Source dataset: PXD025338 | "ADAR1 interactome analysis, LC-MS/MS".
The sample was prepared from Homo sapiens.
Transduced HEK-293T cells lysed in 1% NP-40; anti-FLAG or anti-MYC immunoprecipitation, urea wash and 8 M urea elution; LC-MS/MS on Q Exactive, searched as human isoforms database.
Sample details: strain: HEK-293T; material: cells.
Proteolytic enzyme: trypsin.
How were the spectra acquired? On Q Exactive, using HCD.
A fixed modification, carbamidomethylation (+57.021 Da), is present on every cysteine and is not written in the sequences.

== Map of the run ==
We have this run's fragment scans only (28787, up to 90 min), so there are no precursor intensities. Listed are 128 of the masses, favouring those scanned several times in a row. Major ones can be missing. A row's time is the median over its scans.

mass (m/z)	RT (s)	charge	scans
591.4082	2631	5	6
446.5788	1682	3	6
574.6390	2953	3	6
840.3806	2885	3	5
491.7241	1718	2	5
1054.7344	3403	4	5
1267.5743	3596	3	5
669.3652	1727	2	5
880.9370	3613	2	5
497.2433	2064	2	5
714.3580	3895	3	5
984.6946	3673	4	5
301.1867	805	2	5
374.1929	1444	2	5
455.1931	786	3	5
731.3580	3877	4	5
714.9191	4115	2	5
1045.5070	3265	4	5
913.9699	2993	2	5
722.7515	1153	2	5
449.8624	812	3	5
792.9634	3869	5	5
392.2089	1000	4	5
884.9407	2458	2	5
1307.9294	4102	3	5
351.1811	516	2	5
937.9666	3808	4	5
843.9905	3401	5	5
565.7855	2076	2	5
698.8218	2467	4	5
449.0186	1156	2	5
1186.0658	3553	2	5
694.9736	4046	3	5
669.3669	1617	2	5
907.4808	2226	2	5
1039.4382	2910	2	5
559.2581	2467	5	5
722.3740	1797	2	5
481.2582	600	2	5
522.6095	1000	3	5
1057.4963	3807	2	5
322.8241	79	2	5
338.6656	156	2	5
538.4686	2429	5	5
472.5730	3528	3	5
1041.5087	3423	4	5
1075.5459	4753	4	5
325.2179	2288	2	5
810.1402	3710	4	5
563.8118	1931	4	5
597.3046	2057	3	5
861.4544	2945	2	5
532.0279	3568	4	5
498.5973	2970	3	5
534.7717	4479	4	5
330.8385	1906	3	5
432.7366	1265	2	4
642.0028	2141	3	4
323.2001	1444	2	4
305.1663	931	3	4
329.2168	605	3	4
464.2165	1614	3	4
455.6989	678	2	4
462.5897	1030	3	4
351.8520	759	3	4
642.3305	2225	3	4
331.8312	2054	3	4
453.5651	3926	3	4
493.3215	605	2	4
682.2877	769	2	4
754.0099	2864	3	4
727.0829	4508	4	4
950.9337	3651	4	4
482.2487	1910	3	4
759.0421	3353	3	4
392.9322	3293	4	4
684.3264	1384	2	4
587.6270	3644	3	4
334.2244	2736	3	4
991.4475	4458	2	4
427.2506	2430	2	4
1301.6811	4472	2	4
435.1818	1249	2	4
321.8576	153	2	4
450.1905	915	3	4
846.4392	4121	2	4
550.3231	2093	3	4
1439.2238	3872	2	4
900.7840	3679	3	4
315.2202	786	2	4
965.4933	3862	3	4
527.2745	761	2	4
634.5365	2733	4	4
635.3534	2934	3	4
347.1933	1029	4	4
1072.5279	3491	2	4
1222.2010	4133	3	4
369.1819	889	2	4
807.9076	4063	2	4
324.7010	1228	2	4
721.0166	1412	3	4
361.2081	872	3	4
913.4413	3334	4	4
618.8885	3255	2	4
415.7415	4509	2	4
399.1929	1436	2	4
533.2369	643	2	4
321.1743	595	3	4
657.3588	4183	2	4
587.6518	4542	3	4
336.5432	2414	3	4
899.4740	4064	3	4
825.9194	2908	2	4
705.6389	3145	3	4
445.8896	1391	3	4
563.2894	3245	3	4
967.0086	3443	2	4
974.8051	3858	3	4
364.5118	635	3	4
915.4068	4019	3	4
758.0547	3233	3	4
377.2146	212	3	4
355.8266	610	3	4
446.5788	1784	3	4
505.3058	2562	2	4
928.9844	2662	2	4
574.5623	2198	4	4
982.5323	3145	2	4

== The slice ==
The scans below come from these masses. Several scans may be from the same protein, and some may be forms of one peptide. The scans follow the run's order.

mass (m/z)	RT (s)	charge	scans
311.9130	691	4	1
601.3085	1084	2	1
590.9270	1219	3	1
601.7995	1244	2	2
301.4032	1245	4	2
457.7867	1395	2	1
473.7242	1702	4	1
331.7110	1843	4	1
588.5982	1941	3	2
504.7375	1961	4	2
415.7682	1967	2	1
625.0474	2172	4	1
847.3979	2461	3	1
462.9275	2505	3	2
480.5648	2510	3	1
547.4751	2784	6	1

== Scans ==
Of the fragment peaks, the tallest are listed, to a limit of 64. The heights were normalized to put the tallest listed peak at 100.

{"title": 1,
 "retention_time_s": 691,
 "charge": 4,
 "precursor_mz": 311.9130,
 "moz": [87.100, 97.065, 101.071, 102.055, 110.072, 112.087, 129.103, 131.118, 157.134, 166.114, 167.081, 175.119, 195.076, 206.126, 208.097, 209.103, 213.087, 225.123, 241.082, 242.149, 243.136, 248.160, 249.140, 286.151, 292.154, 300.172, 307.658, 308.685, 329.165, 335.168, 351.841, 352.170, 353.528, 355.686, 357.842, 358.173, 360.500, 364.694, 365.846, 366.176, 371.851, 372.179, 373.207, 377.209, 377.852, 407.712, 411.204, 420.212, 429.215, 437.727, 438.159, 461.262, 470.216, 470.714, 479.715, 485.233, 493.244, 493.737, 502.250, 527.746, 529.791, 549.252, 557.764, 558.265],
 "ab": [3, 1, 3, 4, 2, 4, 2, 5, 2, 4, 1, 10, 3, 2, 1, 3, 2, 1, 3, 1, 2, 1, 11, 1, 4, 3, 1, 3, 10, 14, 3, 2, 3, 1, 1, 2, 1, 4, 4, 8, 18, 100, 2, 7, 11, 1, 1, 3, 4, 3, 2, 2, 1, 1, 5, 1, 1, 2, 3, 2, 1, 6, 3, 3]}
Best hit: LQEEERERR [confident]
From: Small ribosomal subunit protein eS17 (RPS17, P08708)
Fragment ions:
y1: 175.119
y2^2: 166.114
y4^2: 308.685
y4^3: 206.126
y5^2: 373.207
y5^3: 249.140
y6^2: 437.727
y6^3: 292.154
y7^2: 502.250
y7^3: 335.168
y8^3: 377.852
b2: 242.149
y4-NH3^2: 300.172
y5-NH3^2: 364.694
y6-NH3^2: 429.215
y7-H2O^2: 493.244
y7-NH3^2: 493.737
y8-NH3^2: 557.764
b2-NH3: 225.123
precursor-NH3^4: 307.658
imm. Q: 101.071
imm. E: 102.055
imm. R-NH3: 112.087
y8-NH3^2 isotope: 558.265

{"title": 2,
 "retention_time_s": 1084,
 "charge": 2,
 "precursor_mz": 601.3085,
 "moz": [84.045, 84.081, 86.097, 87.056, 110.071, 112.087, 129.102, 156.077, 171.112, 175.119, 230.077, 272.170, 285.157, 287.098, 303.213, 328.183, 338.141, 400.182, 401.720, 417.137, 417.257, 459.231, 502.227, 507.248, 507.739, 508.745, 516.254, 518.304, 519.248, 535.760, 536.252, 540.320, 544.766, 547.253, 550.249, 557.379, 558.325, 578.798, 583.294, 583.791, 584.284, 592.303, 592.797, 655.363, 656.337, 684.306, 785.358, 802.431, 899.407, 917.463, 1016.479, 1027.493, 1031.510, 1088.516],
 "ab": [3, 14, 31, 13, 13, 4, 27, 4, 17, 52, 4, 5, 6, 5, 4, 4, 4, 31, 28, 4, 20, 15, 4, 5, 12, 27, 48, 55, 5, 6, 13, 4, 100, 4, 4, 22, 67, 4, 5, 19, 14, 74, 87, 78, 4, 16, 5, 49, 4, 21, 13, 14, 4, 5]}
Best hit: LGNDFHTNKR [confident]
From: Small ribosomal subunit protein eS17 (RPS17, P08708)
Fragment ions:
y1: 175.119
y2: 303.213
y3: 417.257
y4: 518.304
y5: 655.363
y5^2: 328.183
y6: 802.431
y6^2: 401.720
y7: 917.463
y7^2: 459.231
y8: 1031.510
y8^2: 516.254
y9: 1088.516
y9^2: 544.766
b2: 171.112
b3: 285.157
b4: 400.182
b5: 547.253
b6: 684.306
b7: 785.358
b8: 899.407
b9: 1027.493
y8-H2O^2: 507.248
y8-NH3^2: 507.739
y9-H2O^2: 535.760
y9-NH3^2: 536.252
precursor-H2O^2: 592.303
precursor-NH3^2: 592.797
internal ND: 230.077
internal GND: 287.098
imm. K-NH3: 84.081
imm. L/I: 86.097
imm. N: 87.056
imm. H: 110.071
imm. R-NH3: 112.087

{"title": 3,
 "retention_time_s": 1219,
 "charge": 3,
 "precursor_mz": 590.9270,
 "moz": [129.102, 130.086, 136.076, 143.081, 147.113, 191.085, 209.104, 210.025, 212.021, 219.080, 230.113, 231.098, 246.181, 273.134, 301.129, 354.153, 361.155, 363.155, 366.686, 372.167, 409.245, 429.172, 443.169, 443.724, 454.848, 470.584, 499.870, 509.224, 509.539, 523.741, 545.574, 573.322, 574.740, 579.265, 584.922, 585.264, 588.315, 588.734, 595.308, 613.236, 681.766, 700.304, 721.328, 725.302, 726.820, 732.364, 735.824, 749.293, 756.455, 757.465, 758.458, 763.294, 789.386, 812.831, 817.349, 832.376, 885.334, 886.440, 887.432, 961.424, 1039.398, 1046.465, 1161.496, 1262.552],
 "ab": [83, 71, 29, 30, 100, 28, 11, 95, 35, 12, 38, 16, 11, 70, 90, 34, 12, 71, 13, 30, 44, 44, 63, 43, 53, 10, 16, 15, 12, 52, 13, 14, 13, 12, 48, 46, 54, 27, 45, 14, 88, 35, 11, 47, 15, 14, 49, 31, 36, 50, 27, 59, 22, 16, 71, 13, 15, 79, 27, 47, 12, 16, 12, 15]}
Best hit: HYAHTDCPGHADYVK [confident]
From: Elongation factor Tu, mitochondrial (TUFM, P49411)
Fragment ions:
y1: 147.113
y2: 246.181
y3: 409.245
y5: 595.308
y6: 732.364
y6^2: 366.686
y7: 789.386
y8: 886.440
y8^2: 443.724
y9: 1046.465
y9^2: 523.741
y10: 1161.496
y11: 1262.552
y12^2: 700.304
y13^2: 735.824
y14^2: 817.349
b2: 301.129
b3: 372.167
b4: 509.224
b6: 725.302
b6^2: 363.155
b7: 885.334
b7^2: 443.169
b9: 1039.398
b10^2: 588.734
b12^2: 681.766
b13^2: 763.294
b14^2: 812.831
y1-H2O: 129.102
y1-NH3: 130.086
y13-H2O^2: 726.820
b3-H2O: 354.153
a2: 273.134
precursor-H2O^3: 584.922
internal AH: 209.104
imm. Y: 136.076

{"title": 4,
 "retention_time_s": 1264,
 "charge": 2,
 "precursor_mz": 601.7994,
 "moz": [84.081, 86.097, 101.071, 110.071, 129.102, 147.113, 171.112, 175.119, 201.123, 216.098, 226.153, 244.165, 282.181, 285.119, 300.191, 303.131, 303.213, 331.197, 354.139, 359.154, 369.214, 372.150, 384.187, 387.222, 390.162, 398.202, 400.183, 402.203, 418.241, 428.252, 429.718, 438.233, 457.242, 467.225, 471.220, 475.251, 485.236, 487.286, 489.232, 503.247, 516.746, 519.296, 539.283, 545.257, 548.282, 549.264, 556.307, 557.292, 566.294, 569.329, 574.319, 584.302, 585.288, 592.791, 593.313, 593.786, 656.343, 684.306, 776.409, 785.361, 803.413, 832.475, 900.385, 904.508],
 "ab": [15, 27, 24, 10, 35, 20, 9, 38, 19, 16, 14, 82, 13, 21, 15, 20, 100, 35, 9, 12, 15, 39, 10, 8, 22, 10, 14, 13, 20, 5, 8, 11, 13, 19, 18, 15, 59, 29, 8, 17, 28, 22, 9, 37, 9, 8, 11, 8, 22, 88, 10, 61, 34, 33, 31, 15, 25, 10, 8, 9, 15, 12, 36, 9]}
Relative to scan 2, the neutral mass is about 0.98 Da heavier. The peaks in common include scan 2's b2, b4, b6, b7, y1 and y2. Moved by the same mass, divided by the ion's charge: that scan's b8 to 900.385, y3 to 418.241, y5 to 656.343, y6 to 803.413, y8^2 to 516.746.
Best hit: LGNDFHTN(deam)KR [confident]
From: Small ribosomal subunit protein eS17 (RPS17, P08708)
Fragment ions:
y1: 175.119
y2: 303.213
y3: 418.241
y5: 656.343
y6: 803.413
y8^2: 516.746
y9^2: 545.257
b2: 171.112
b4: 400.183
b6: 684.306
b7: 785.361
b8: 900.385
precursor-H2O^2: 592.791
internal HTN(deam): 354.139
imm. K-NH3: 84.081
imm. L/I: 86.097
imm. H: 110.071

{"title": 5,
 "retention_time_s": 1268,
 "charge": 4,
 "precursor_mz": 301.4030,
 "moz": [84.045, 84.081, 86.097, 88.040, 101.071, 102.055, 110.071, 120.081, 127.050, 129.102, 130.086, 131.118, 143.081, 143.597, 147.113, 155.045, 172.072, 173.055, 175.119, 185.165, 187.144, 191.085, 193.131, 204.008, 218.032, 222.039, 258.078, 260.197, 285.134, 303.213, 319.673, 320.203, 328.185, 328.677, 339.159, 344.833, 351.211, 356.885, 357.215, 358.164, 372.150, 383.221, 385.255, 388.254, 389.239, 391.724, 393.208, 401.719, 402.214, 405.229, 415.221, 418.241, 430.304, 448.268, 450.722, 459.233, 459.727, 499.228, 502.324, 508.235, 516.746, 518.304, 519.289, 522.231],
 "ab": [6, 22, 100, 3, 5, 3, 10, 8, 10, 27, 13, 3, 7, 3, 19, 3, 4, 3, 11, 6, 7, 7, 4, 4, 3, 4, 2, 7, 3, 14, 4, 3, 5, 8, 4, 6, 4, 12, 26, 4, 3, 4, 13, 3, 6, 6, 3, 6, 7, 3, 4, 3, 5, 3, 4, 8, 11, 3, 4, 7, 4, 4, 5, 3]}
Same neutral mass as scan 4, in a different charge state and at about the same time. Shared peaks include scan 4's y1, y2, y3 and y8^2.
Best hit: LGNDFHTN(deam)KR [probable]
From: Small ribosomal subunit protein eS17 (RPS17, P08708)
Fragment ions:
y1: 175.119
y2: 303.213
y3: 418.241
y4: 519.289
y5^2: 328.677
y6^2: 402.214
y7^2: 459.727
y8^2: 516.746
y8^3: 344.833
y2-NH3^2: 143.597
y5-H2O^2: 319.673
y6-H2O^2: 393.208
y7-H2O^2: 450.722
y8-NH3^2: 508.235
internal GN: 172.072
internal FH: 285.134
imm. K-NH3: 84.081
imm. L/I: 86.097
imm. D: 88.040
imm. H: 110.071
imm. F: 120.081

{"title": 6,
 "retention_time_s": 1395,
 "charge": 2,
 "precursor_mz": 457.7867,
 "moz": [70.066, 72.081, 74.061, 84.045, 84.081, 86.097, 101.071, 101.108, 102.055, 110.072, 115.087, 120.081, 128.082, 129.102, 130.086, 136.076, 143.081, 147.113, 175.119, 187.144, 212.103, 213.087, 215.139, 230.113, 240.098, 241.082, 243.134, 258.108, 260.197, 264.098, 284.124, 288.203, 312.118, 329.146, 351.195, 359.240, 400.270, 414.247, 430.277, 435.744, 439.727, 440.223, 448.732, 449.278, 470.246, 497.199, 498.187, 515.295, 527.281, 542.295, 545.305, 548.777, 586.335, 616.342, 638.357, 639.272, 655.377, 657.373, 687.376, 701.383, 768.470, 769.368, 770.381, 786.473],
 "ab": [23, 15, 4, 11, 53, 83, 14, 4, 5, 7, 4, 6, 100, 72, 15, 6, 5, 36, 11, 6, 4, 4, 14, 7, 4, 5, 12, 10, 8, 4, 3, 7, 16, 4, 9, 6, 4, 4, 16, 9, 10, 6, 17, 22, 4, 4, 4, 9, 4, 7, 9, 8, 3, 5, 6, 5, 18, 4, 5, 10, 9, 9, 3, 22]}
Best hit: KGQEVLIK [confident]
From: Acyl-CoA dehydrogenase family member 11 (ACAD11, Q709F0)
Fragment ions:
y1: 147.113
y2: 260.197
y7: 786.473
b5: 542.295
b6: 655.377
y1-H2O: 129.102
y1-NH3: 130.086
b6-NH3: 638.357
a1: 101.108
precursor-NH3^2: 449.278
imm. V: 72.081
imm. E-H2O: 84.045
imm. K-NH3: 84.081
imm. L/I: 86.097
imm. Q: 101.071
imm. E: 102.055

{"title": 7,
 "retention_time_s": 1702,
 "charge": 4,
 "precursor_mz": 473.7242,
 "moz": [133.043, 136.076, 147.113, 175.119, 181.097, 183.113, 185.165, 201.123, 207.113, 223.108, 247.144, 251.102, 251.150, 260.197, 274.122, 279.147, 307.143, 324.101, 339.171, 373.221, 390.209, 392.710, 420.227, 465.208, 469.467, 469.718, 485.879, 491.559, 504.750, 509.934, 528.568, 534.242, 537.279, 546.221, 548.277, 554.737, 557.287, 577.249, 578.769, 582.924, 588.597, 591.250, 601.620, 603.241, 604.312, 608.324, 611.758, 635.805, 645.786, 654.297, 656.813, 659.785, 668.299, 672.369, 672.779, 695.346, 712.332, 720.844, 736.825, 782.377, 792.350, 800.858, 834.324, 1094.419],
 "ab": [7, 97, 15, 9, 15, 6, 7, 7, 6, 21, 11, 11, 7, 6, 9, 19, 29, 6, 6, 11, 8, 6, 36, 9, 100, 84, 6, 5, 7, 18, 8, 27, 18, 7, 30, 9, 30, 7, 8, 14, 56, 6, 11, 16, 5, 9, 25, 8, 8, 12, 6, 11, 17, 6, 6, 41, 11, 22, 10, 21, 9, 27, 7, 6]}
Best hit: KYCQRPCDNLHLCK [confident]
From: Zinc finger CCCH-type antiviral protein 1 (ZC3HAV1, Q7Z2W4)
Fragment ions:
y1: 147.113
y2: 307.143
y3: 420.227
y4: 557.287
y4^2: 279.147
y6^2: 392.710
y9^2: 578.769
y10^2: 656.813
y11^2: 720.844
y12^2: 800.858
y12^3: 534.242
y13^3: 588.597
b8^2: 554.737
b9^2: 611.758
b10^2: 668.299
b11^2: 736.825
b11^3: 491.559
y11-NH3^2: 712.332
y12-NH3^2: 792.350
b8-NH3^2: 546.221
b9-NH3^2: 603.241
b10-NH3^2: 659.785
precursor-NH3^4: 469.467
internal LH: 251.150
internal LC: 274.122
internal YC: 324.101
imm. C(cam): 133.043
imm. Y: 136.076
precursor-NH3^4 isotope: 469.718

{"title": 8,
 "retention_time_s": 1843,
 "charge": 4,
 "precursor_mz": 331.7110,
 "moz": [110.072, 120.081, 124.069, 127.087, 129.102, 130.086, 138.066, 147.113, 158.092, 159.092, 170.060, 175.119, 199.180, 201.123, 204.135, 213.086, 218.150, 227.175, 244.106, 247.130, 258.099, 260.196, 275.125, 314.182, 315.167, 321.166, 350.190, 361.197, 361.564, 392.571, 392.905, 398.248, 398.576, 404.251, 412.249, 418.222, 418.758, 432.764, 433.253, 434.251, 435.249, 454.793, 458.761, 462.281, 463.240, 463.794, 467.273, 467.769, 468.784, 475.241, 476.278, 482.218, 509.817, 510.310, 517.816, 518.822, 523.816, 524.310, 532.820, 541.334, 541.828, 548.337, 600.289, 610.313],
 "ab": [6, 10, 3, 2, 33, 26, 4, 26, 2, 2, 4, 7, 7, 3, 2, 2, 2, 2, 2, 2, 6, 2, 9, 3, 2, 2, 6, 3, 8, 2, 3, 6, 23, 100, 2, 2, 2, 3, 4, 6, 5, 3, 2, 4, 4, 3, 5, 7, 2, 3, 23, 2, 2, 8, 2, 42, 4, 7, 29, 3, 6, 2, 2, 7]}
Best hit: IQRGPVRGISIK [confident]
From: Small ribosomal subunit protein eS17 (RPS17, P08708)
Fragment ions:
y1: 147.113
y2: 260.196
y9^2: 463.794
y10^3: 361.564
b3: 398.248
b7^2: 404.251
b8^2: 432.764
b10^2: 532.820
y1-H2O: 129.102
y1-NH3: 130.086
y9-H2O^2: 454.793
b10-H2O^2: 523.816
b10-NH3^2: 524.310
internal IS: 201.123

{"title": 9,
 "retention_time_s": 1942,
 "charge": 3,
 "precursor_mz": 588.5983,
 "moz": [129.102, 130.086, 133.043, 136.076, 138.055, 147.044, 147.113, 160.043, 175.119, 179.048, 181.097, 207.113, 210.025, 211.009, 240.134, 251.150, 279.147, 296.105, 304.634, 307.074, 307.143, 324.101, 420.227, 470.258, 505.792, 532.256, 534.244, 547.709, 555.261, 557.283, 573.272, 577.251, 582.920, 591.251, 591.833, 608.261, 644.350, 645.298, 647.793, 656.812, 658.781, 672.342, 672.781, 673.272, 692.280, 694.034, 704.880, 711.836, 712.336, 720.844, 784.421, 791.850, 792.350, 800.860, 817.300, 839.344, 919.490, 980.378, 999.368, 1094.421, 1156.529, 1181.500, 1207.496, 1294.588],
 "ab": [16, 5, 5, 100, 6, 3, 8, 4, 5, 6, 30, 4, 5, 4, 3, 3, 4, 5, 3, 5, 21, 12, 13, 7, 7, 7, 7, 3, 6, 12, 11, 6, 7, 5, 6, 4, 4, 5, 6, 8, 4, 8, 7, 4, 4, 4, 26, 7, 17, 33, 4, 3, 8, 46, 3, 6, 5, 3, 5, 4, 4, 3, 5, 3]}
Compared with scan 7, this peptide measures about 128.09 Da lighter. Recurring here: that scan's y2, y3, y4, y4^2, y10^2, y11^2, y12^2 and y12^3. Shifted by that mass, divided by the ion's charge: that scan's b9^2 to 547.709 (b8^2 here), b11^2 to 672.781 (b10^2 here).
Best hit: YCQRPCDNLHLCK [confident]
From: Zinc finger CCCH-type antiviral protein 1 (ZC3HAV1, Q7Z2W4)
Fragment ions:
y1: 147.113
y2: 307.143
y3: 420.227
y4: 557.283
y4^2: 279.147
y9: 1156.529
y10^2: 656.812
y11^2: 720.844
y12^2: 800.860
y12^3: 534.244
b2: 324.101
b4: 608.261
b4^2: 304.634
b7: 980.378
b8: 1094.421
b8^2: 547.709
b9: 1207.496
b10^2: 672.781
y1-H2O: 129.102
y1-NH3: 130.086
y11-H2O^2: 711.836
y11-NH3^2: 712.336
y12-H2O^2: 791.850
y12-NH3^2: 792.350
a2: 296.105
precursor-NH3^3: 582.920
internal LH: 251.150
imm. C(cam): 133.043
imm. Y: 136.076

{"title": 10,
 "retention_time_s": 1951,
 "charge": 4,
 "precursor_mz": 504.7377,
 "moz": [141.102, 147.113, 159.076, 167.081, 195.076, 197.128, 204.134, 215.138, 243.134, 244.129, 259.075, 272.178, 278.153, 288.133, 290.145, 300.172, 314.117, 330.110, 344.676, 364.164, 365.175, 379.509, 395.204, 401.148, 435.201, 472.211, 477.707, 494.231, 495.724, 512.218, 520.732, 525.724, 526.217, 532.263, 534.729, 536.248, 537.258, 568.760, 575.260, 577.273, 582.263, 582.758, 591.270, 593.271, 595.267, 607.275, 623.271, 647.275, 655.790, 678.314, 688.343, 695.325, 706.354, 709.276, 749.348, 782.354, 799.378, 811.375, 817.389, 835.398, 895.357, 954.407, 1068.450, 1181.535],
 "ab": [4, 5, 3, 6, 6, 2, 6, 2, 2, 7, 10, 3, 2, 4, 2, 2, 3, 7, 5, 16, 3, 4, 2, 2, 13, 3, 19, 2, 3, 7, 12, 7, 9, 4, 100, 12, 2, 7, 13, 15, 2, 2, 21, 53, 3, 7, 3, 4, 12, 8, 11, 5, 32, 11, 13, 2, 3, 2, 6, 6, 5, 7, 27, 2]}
Best hit: TGVHHYSGN(deam)NIELGTACGK [probable]
From: Large ribosomal subunit protein eL30 (RPL30, P62888)
Fragment ions:
y1: 147.113
y2: 204.134
y3: 364.164
y4: 435.201
y5: 536.248
y6: 593.271
y7: 706.354
y8: 835.398
y15^2: 811.375
b2: 159.076
b4: 395.204
b5: 532.263
b6: 695.325
b7: 782.354
b9: 954.407
b9^2: 477.707
b10: 1068.450
b10^2: 534.729
b11: 1181.535
b11^2: 591.270
b12^2: 655.790
b14^3: 494.231
y6-H2O: 575.260
y6-H2O^2: 288.133
y7-H2O: 688.343
y7-H2O^2: 344.676
y8-H2O: 817.389
b10-H2O^2: 525.724
b10-NH3^2: 526.217
b11-H2O^2: 582.263
b11-NH3^2: 582.758
b12-NH3^2: 647.275
internal IE-CO: 215.138
internal IE: 243.134
internal VHHY: 537.258

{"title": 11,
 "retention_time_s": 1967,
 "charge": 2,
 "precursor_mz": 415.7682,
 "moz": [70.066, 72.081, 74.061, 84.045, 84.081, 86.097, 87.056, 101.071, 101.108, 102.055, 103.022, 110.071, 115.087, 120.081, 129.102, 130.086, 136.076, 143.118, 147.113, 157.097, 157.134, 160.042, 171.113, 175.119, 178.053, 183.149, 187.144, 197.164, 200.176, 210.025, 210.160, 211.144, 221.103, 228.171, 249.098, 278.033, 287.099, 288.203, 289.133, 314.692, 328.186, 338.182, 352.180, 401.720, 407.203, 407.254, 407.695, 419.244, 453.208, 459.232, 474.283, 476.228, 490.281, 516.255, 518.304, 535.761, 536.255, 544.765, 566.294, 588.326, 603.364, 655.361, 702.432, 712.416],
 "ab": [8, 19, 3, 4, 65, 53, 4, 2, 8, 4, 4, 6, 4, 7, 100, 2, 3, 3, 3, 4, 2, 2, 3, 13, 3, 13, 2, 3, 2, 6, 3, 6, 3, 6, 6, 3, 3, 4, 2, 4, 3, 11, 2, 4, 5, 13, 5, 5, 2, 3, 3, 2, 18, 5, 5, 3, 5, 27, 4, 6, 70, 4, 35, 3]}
Best hit: KVLAIMR [confident]
From: Zinc finger CCCH-type antiviral protein 1 (ZC3HAV1, Q7Z2W4)
Fragment ions:
y1: 175.119
y3: 419.244
y4: 490.281
y5: 603.364
y6: 702.432
b2: 228.171
y2-NH3: 289.133
b2-H2O: 210.160
b2-NH3: 211.144
a1: 101.108
a2: 200.176
precursor-NH3^2: 407.254
imm. V: 72.081
imm. K-NH3: 84.081
imm. L/I: 86.097

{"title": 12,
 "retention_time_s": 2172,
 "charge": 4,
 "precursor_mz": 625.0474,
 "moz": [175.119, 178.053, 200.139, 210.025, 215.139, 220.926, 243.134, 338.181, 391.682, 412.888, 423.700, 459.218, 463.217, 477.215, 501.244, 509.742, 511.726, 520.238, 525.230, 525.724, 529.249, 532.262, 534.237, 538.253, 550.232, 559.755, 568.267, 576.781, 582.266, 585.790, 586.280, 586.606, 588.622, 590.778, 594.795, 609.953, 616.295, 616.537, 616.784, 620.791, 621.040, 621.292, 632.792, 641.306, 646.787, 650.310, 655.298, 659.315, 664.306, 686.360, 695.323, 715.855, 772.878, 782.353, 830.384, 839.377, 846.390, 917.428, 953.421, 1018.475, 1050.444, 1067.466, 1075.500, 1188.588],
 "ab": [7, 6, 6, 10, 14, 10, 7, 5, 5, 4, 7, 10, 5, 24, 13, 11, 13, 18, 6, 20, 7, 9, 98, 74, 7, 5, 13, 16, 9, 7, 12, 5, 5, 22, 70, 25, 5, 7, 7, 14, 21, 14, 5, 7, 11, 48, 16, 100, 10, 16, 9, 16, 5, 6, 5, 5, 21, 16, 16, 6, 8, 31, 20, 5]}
Against scan 10, the neutral mass is about 481.24 Da heavier. Shared peaks include that scan's b5, b6 and b7.
Best hit: TGVHHYSGNNIELGTACGKYYR [confident]
From: Large ribosomal subunit protein eL30 (RPL30, P62888)
Fragment ions:
y1: 175.119
y2: 338.181
y3: 501.244
y5: 686.360
y6: 846.390
y6^2: 423.700
y7: 917.428
y7^2: 459.218
y8: 1018.475
y8^2: 509.742
y9: 1075.500
y9^2: 538.253
y10: 1188.588
y10^2: 594.795
y11^2: 659.315
y12^2: 715.855
y13^2: 772.878
b5: 532.262
b6: 695.323
b7: 782.353
b7^2: 391.682
b8: 839.377
b9: 953.421
b9^2: 477.215
b10: 1067.466
b10^2: 534.237
b11^2: 590.778
b12^2: 655.298
y9-H2O^2: 529.249
y10-H2O^2: 585.790
y10-NH3^2: 586.280
y11-H2O^2: 650.310
b10-NH3: 1050.444
b10-H2O^2: 525.230
b10-NH3^2: 525.724
b11-NH3^2: 582.266
b12-NH3^2: 646.787
precursor-NH3^4: 620.791
internal IE-CO: 215.139
internal IE: 243.134
precursor-NH3^4 isotope: 621.040
precursor-NH3^4 2nd isotope: 621.292

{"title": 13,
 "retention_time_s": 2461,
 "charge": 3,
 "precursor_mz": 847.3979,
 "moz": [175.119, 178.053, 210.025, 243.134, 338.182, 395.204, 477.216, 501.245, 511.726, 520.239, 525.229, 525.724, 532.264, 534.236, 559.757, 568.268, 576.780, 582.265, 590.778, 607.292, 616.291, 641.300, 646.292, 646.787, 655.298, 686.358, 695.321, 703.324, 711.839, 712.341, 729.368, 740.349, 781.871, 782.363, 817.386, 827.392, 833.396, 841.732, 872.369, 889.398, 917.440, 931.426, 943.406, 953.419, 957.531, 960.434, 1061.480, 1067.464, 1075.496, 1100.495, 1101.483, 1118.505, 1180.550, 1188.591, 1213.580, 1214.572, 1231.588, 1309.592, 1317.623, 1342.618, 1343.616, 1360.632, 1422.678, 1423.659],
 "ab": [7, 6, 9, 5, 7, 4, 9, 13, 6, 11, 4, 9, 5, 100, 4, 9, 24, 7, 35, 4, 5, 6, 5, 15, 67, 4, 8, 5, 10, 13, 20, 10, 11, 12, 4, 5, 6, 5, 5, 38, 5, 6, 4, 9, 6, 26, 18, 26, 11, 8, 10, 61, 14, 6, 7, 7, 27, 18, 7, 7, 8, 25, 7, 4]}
Against scan 12, this peptide measures about 43.01 Da heavier. The peaks in common include scan 12's b9^2, b10, b10^2, b11^2, b12^2, y1, y2 and y3. Moved by the same mass: scan 12's y5 to 729.368, y6 to 889.398, y7 to 960.434, y8 to 1061.480, y9 to 1118.505.
Best hit: TGVHHYSGNNIELGTACGK(carb)YYR [probable]
From: Large ribosomal subunit protein eL30 (RPL30, P62888)
Fragment ions:
y1: 175.119
y2: 338.182
y3: 501.245
y5: 729.368
y6: 889.398
y7: 960.434
y8: 1061.480
y9: 1118.505
y9^2: 559.757
y10: 1231.588
y11: 1360.632
b4: 395.204
b5: 532.264
b6: 695.321
b7: 782.363
b9: 953.419
b9^2: 477.216
b10: 1067.464
b10^2: 534.236
b11: 1180.550
b11^2: 590.778
b12: 1309.592
b12^2: 655.298
b13: 1422.678
b13^2: 711.839
b14^2: 740.349
y5-NH3: 712.341
y6-NH3: 872.369
y7-NH3: 943.406
y9-H2O: 1100.495
y9-NH3: 1101.483
y10-H2O: 1213.580
y10-NH3: 1214.572
y10-H2O^2: 607.292
y11-H2O: 1342.618
y11-NH3: 1343.616
b10-H2O^2: 525.229
b10-NH3^2: 525.724
b11-NH3^2: 582.265
b12-H2O^2: 646.292
b12-NH3^2: 646.787
b13-NH3^2: 703.324
b15-H2O^2: 781.871
b16-H2O^2: 817.386
internal IE: 243.134

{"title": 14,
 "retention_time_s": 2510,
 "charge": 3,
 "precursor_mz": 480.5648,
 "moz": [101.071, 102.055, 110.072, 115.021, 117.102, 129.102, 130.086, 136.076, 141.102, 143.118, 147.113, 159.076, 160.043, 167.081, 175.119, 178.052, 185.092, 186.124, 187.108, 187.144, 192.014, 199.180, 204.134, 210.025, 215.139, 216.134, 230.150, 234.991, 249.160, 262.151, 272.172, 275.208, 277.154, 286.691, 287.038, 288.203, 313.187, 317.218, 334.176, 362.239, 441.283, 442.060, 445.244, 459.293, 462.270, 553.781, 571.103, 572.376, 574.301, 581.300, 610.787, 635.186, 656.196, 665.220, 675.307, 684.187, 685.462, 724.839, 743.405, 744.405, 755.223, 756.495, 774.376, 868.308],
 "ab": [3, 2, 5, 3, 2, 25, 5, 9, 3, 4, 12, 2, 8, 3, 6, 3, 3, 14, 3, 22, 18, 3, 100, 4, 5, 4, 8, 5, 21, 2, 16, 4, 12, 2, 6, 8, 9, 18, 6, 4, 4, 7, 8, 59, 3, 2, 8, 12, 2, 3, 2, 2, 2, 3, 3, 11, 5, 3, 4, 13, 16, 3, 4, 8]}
Best hit: VCEEIAIIPSKK with an iron(III) ion in place of three protons (+52.911 Da); the site is not settled [probable]
From: Small ribosomal subunit protein eS17 (RPS17, P08708)
Fragment ions:
y1: 147.113
y2: 275.208
y3: 362.239
y4: 459.293
y4^2: 230.150
y5: 572.376
y5^2: 286.691
y6: 685.462
y7: 756.495
b3: 442.060
b4: 571.103
b5: 684.187
b6: 755.223
b7: 868.308
y1-H2O: 129.102
y1-NH3: 130.086
y4-H2O: 441.283
a5: 656.196
internal PSK: 313.187
imm. E: 102.055

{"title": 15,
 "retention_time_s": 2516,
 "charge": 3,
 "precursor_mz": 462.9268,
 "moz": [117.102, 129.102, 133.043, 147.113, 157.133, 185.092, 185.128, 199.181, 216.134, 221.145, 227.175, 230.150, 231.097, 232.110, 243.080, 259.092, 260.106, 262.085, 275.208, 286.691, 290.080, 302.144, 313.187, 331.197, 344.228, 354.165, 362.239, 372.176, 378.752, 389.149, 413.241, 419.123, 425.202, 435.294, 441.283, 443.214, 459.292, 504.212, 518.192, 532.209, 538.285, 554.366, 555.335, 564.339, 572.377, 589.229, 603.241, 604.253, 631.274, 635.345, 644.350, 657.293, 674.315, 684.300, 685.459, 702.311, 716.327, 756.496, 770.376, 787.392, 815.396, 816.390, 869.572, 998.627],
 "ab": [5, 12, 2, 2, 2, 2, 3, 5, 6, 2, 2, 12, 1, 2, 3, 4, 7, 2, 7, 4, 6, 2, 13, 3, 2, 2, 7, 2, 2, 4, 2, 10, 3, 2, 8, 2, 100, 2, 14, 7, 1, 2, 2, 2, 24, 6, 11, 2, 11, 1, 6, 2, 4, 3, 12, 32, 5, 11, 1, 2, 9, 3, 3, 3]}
Against scan 14, this peptide measures about 52.91 Da lighter. Recurring here: scan 14's y2, y3, y4, y4^2, y5, y5^2, y6 and y7. Shifted by that mass: scan 14's b3 to 389.149, b4 to 518.192, b5 to 631.274, b6 to 702.311, b7 to 815.396.
Best hit: VCEEIAIIPSKK [confident]
From: Small ribosomal subunit protein eS17 (RPS17, P08708)
Fragment ions:
y1: 147.113
y2: 275.208
y3: 362.239
y4: 459.292
y4^2: 230.150
y5: 572.377
y5^2: 286.691
y6: 685.459
y7: 756.496
y7^2: 378.752
y8^2: 435.294
y9: 998.627
y10^2: 564.339
y11^2: 644.350
b2: 260.106
b3: 389.149
b4: 518.192
b5: 631.274
b6: 702.311
b7: 815.396
y1-H2O: 129.102
y3-H2O: 344.228
y4-H2O: 441.283
y4-H2O^2: 221.145
y5-H2O: 554.366
y10-H2O^2: 555.335
y11-H2O^2: 635.345
b6-H2O: 684.300
a2: 232.110
a6: 674.315
internal IA-CO: 157.133
internal PS: 185.092
internal IA: 185.128
internal II-CO: 199.181
internal SK: 216.134
internal II: 227.175
internal EE-CO: 231.097
internal EE: 259.092
internal CE-CO: 262.085
internal CE: 290.080
internal PSK: 313.187
internal EEI-H2O: 354.165
internal EEI: 372.176
internal CEE: 419.123
internal EEIA: 443.214
internal CEEI: 532.209
imm. C(cam): 133.043

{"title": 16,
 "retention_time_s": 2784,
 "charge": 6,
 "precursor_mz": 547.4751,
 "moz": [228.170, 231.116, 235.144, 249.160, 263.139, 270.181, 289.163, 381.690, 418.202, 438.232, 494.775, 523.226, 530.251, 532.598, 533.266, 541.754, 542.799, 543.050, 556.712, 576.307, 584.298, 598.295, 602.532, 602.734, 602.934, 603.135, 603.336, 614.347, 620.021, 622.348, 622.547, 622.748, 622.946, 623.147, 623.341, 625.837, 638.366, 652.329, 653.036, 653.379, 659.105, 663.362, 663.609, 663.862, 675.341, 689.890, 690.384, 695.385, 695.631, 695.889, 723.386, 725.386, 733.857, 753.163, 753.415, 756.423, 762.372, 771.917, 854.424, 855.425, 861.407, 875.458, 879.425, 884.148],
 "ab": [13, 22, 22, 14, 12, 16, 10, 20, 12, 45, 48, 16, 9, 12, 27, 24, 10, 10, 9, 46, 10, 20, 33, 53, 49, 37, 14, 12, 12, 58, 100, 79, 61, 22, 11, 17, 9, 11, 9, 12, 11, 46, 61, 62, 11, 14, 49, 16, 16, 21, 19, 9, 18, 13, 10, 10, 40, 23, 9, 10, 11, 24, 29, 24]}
Best hit: GLVMVKPGSIKPHQKVEAQVYILSKEEGGR isolated at M+2 [probable]
From: Elongation factor Tu, mitochondrial (TUFM, P49411)
Fragment ions:
y3: 289.163
y4: 418.202
y6: 675.341
y7: 762.372
y7^2: 381.690
y8: 875.458
y8^2: 438.232
y9^2: 494.775
y10^2: 576.307
y11^2: 625.837
y13^2: 725.386
y19^3: 723.386
y24^3: 884.148
b3: 270.181

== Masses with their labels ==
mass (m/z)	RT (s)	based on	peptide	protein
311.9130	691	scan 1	LQEEERERR	RPS17
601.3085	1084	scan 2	LGNDFHTNKR	RPS17
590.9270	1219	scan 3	HYAHTDCPGHADYVK	TUFM
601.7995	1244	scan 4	LGNDFHTN(deam)KR	RPS17
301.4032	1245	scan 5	LGNDFHTN(deam)KR	RPS17
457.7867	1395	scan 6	KGQEVLIK	ACAD11
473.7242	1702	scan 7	KYCQRPCDNLHLCK	ZC3HAV1
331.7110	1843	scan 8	IQRGPVRGISIK	RPS17
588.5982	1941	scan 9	YCQRPCDNLHLCK	ZC3HAV1
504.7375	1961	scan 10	TGVHHYSGN(deam)NIELGTACGK	RPL30
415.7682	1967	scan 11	KVLAIMR	ZC3HAV1
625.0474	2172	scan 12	TGVHHYSGNNIELGTACGKYYR	RPL30
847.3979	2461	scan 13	TGVHHYSGNNIELGTACGK(carb)YYR	RPL30
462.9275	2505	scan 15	VCEEIAIIPSKK	RPS17
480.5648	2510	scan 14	VCEEIAIIPSKK plus an iron(III) ion in place of three protons (+52.911 Da), site not determined	RPS17
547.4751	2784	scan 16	GLVMVKPGSIKPHQKVEAQVYILSKEEGGR isolated at M+2	TUFM

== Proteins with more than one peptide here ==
- Scans 1, 2, 4, 5, 8, 14 and 15: 4 peptides of Small ribosomal subunit protein eS17 (RPS17, P08708). These scans cover residues 24-45 and 61-81 of its 135 residues.
- Scans 3 and 16: 2 peptides of Elongation factor Tu, mitochondrial (TUFM, P49411). These scans cover residues 124-138 and 340-369 of its 455 residues.
- Scans 7, 9 and 11: 3 peptides of Zinc finger CCCH-type antiviral protein 1 (ZC3HAV1, Q7Z2W4). These scans cover residues 76-89 and 197-203 of its 902 residues.
- Scans 10, 12 and 13: 2 peptides of Large ribosomal subunit protein eL30 (RPL30, P62888). These scans cover residues 69-90 of its 115 residues.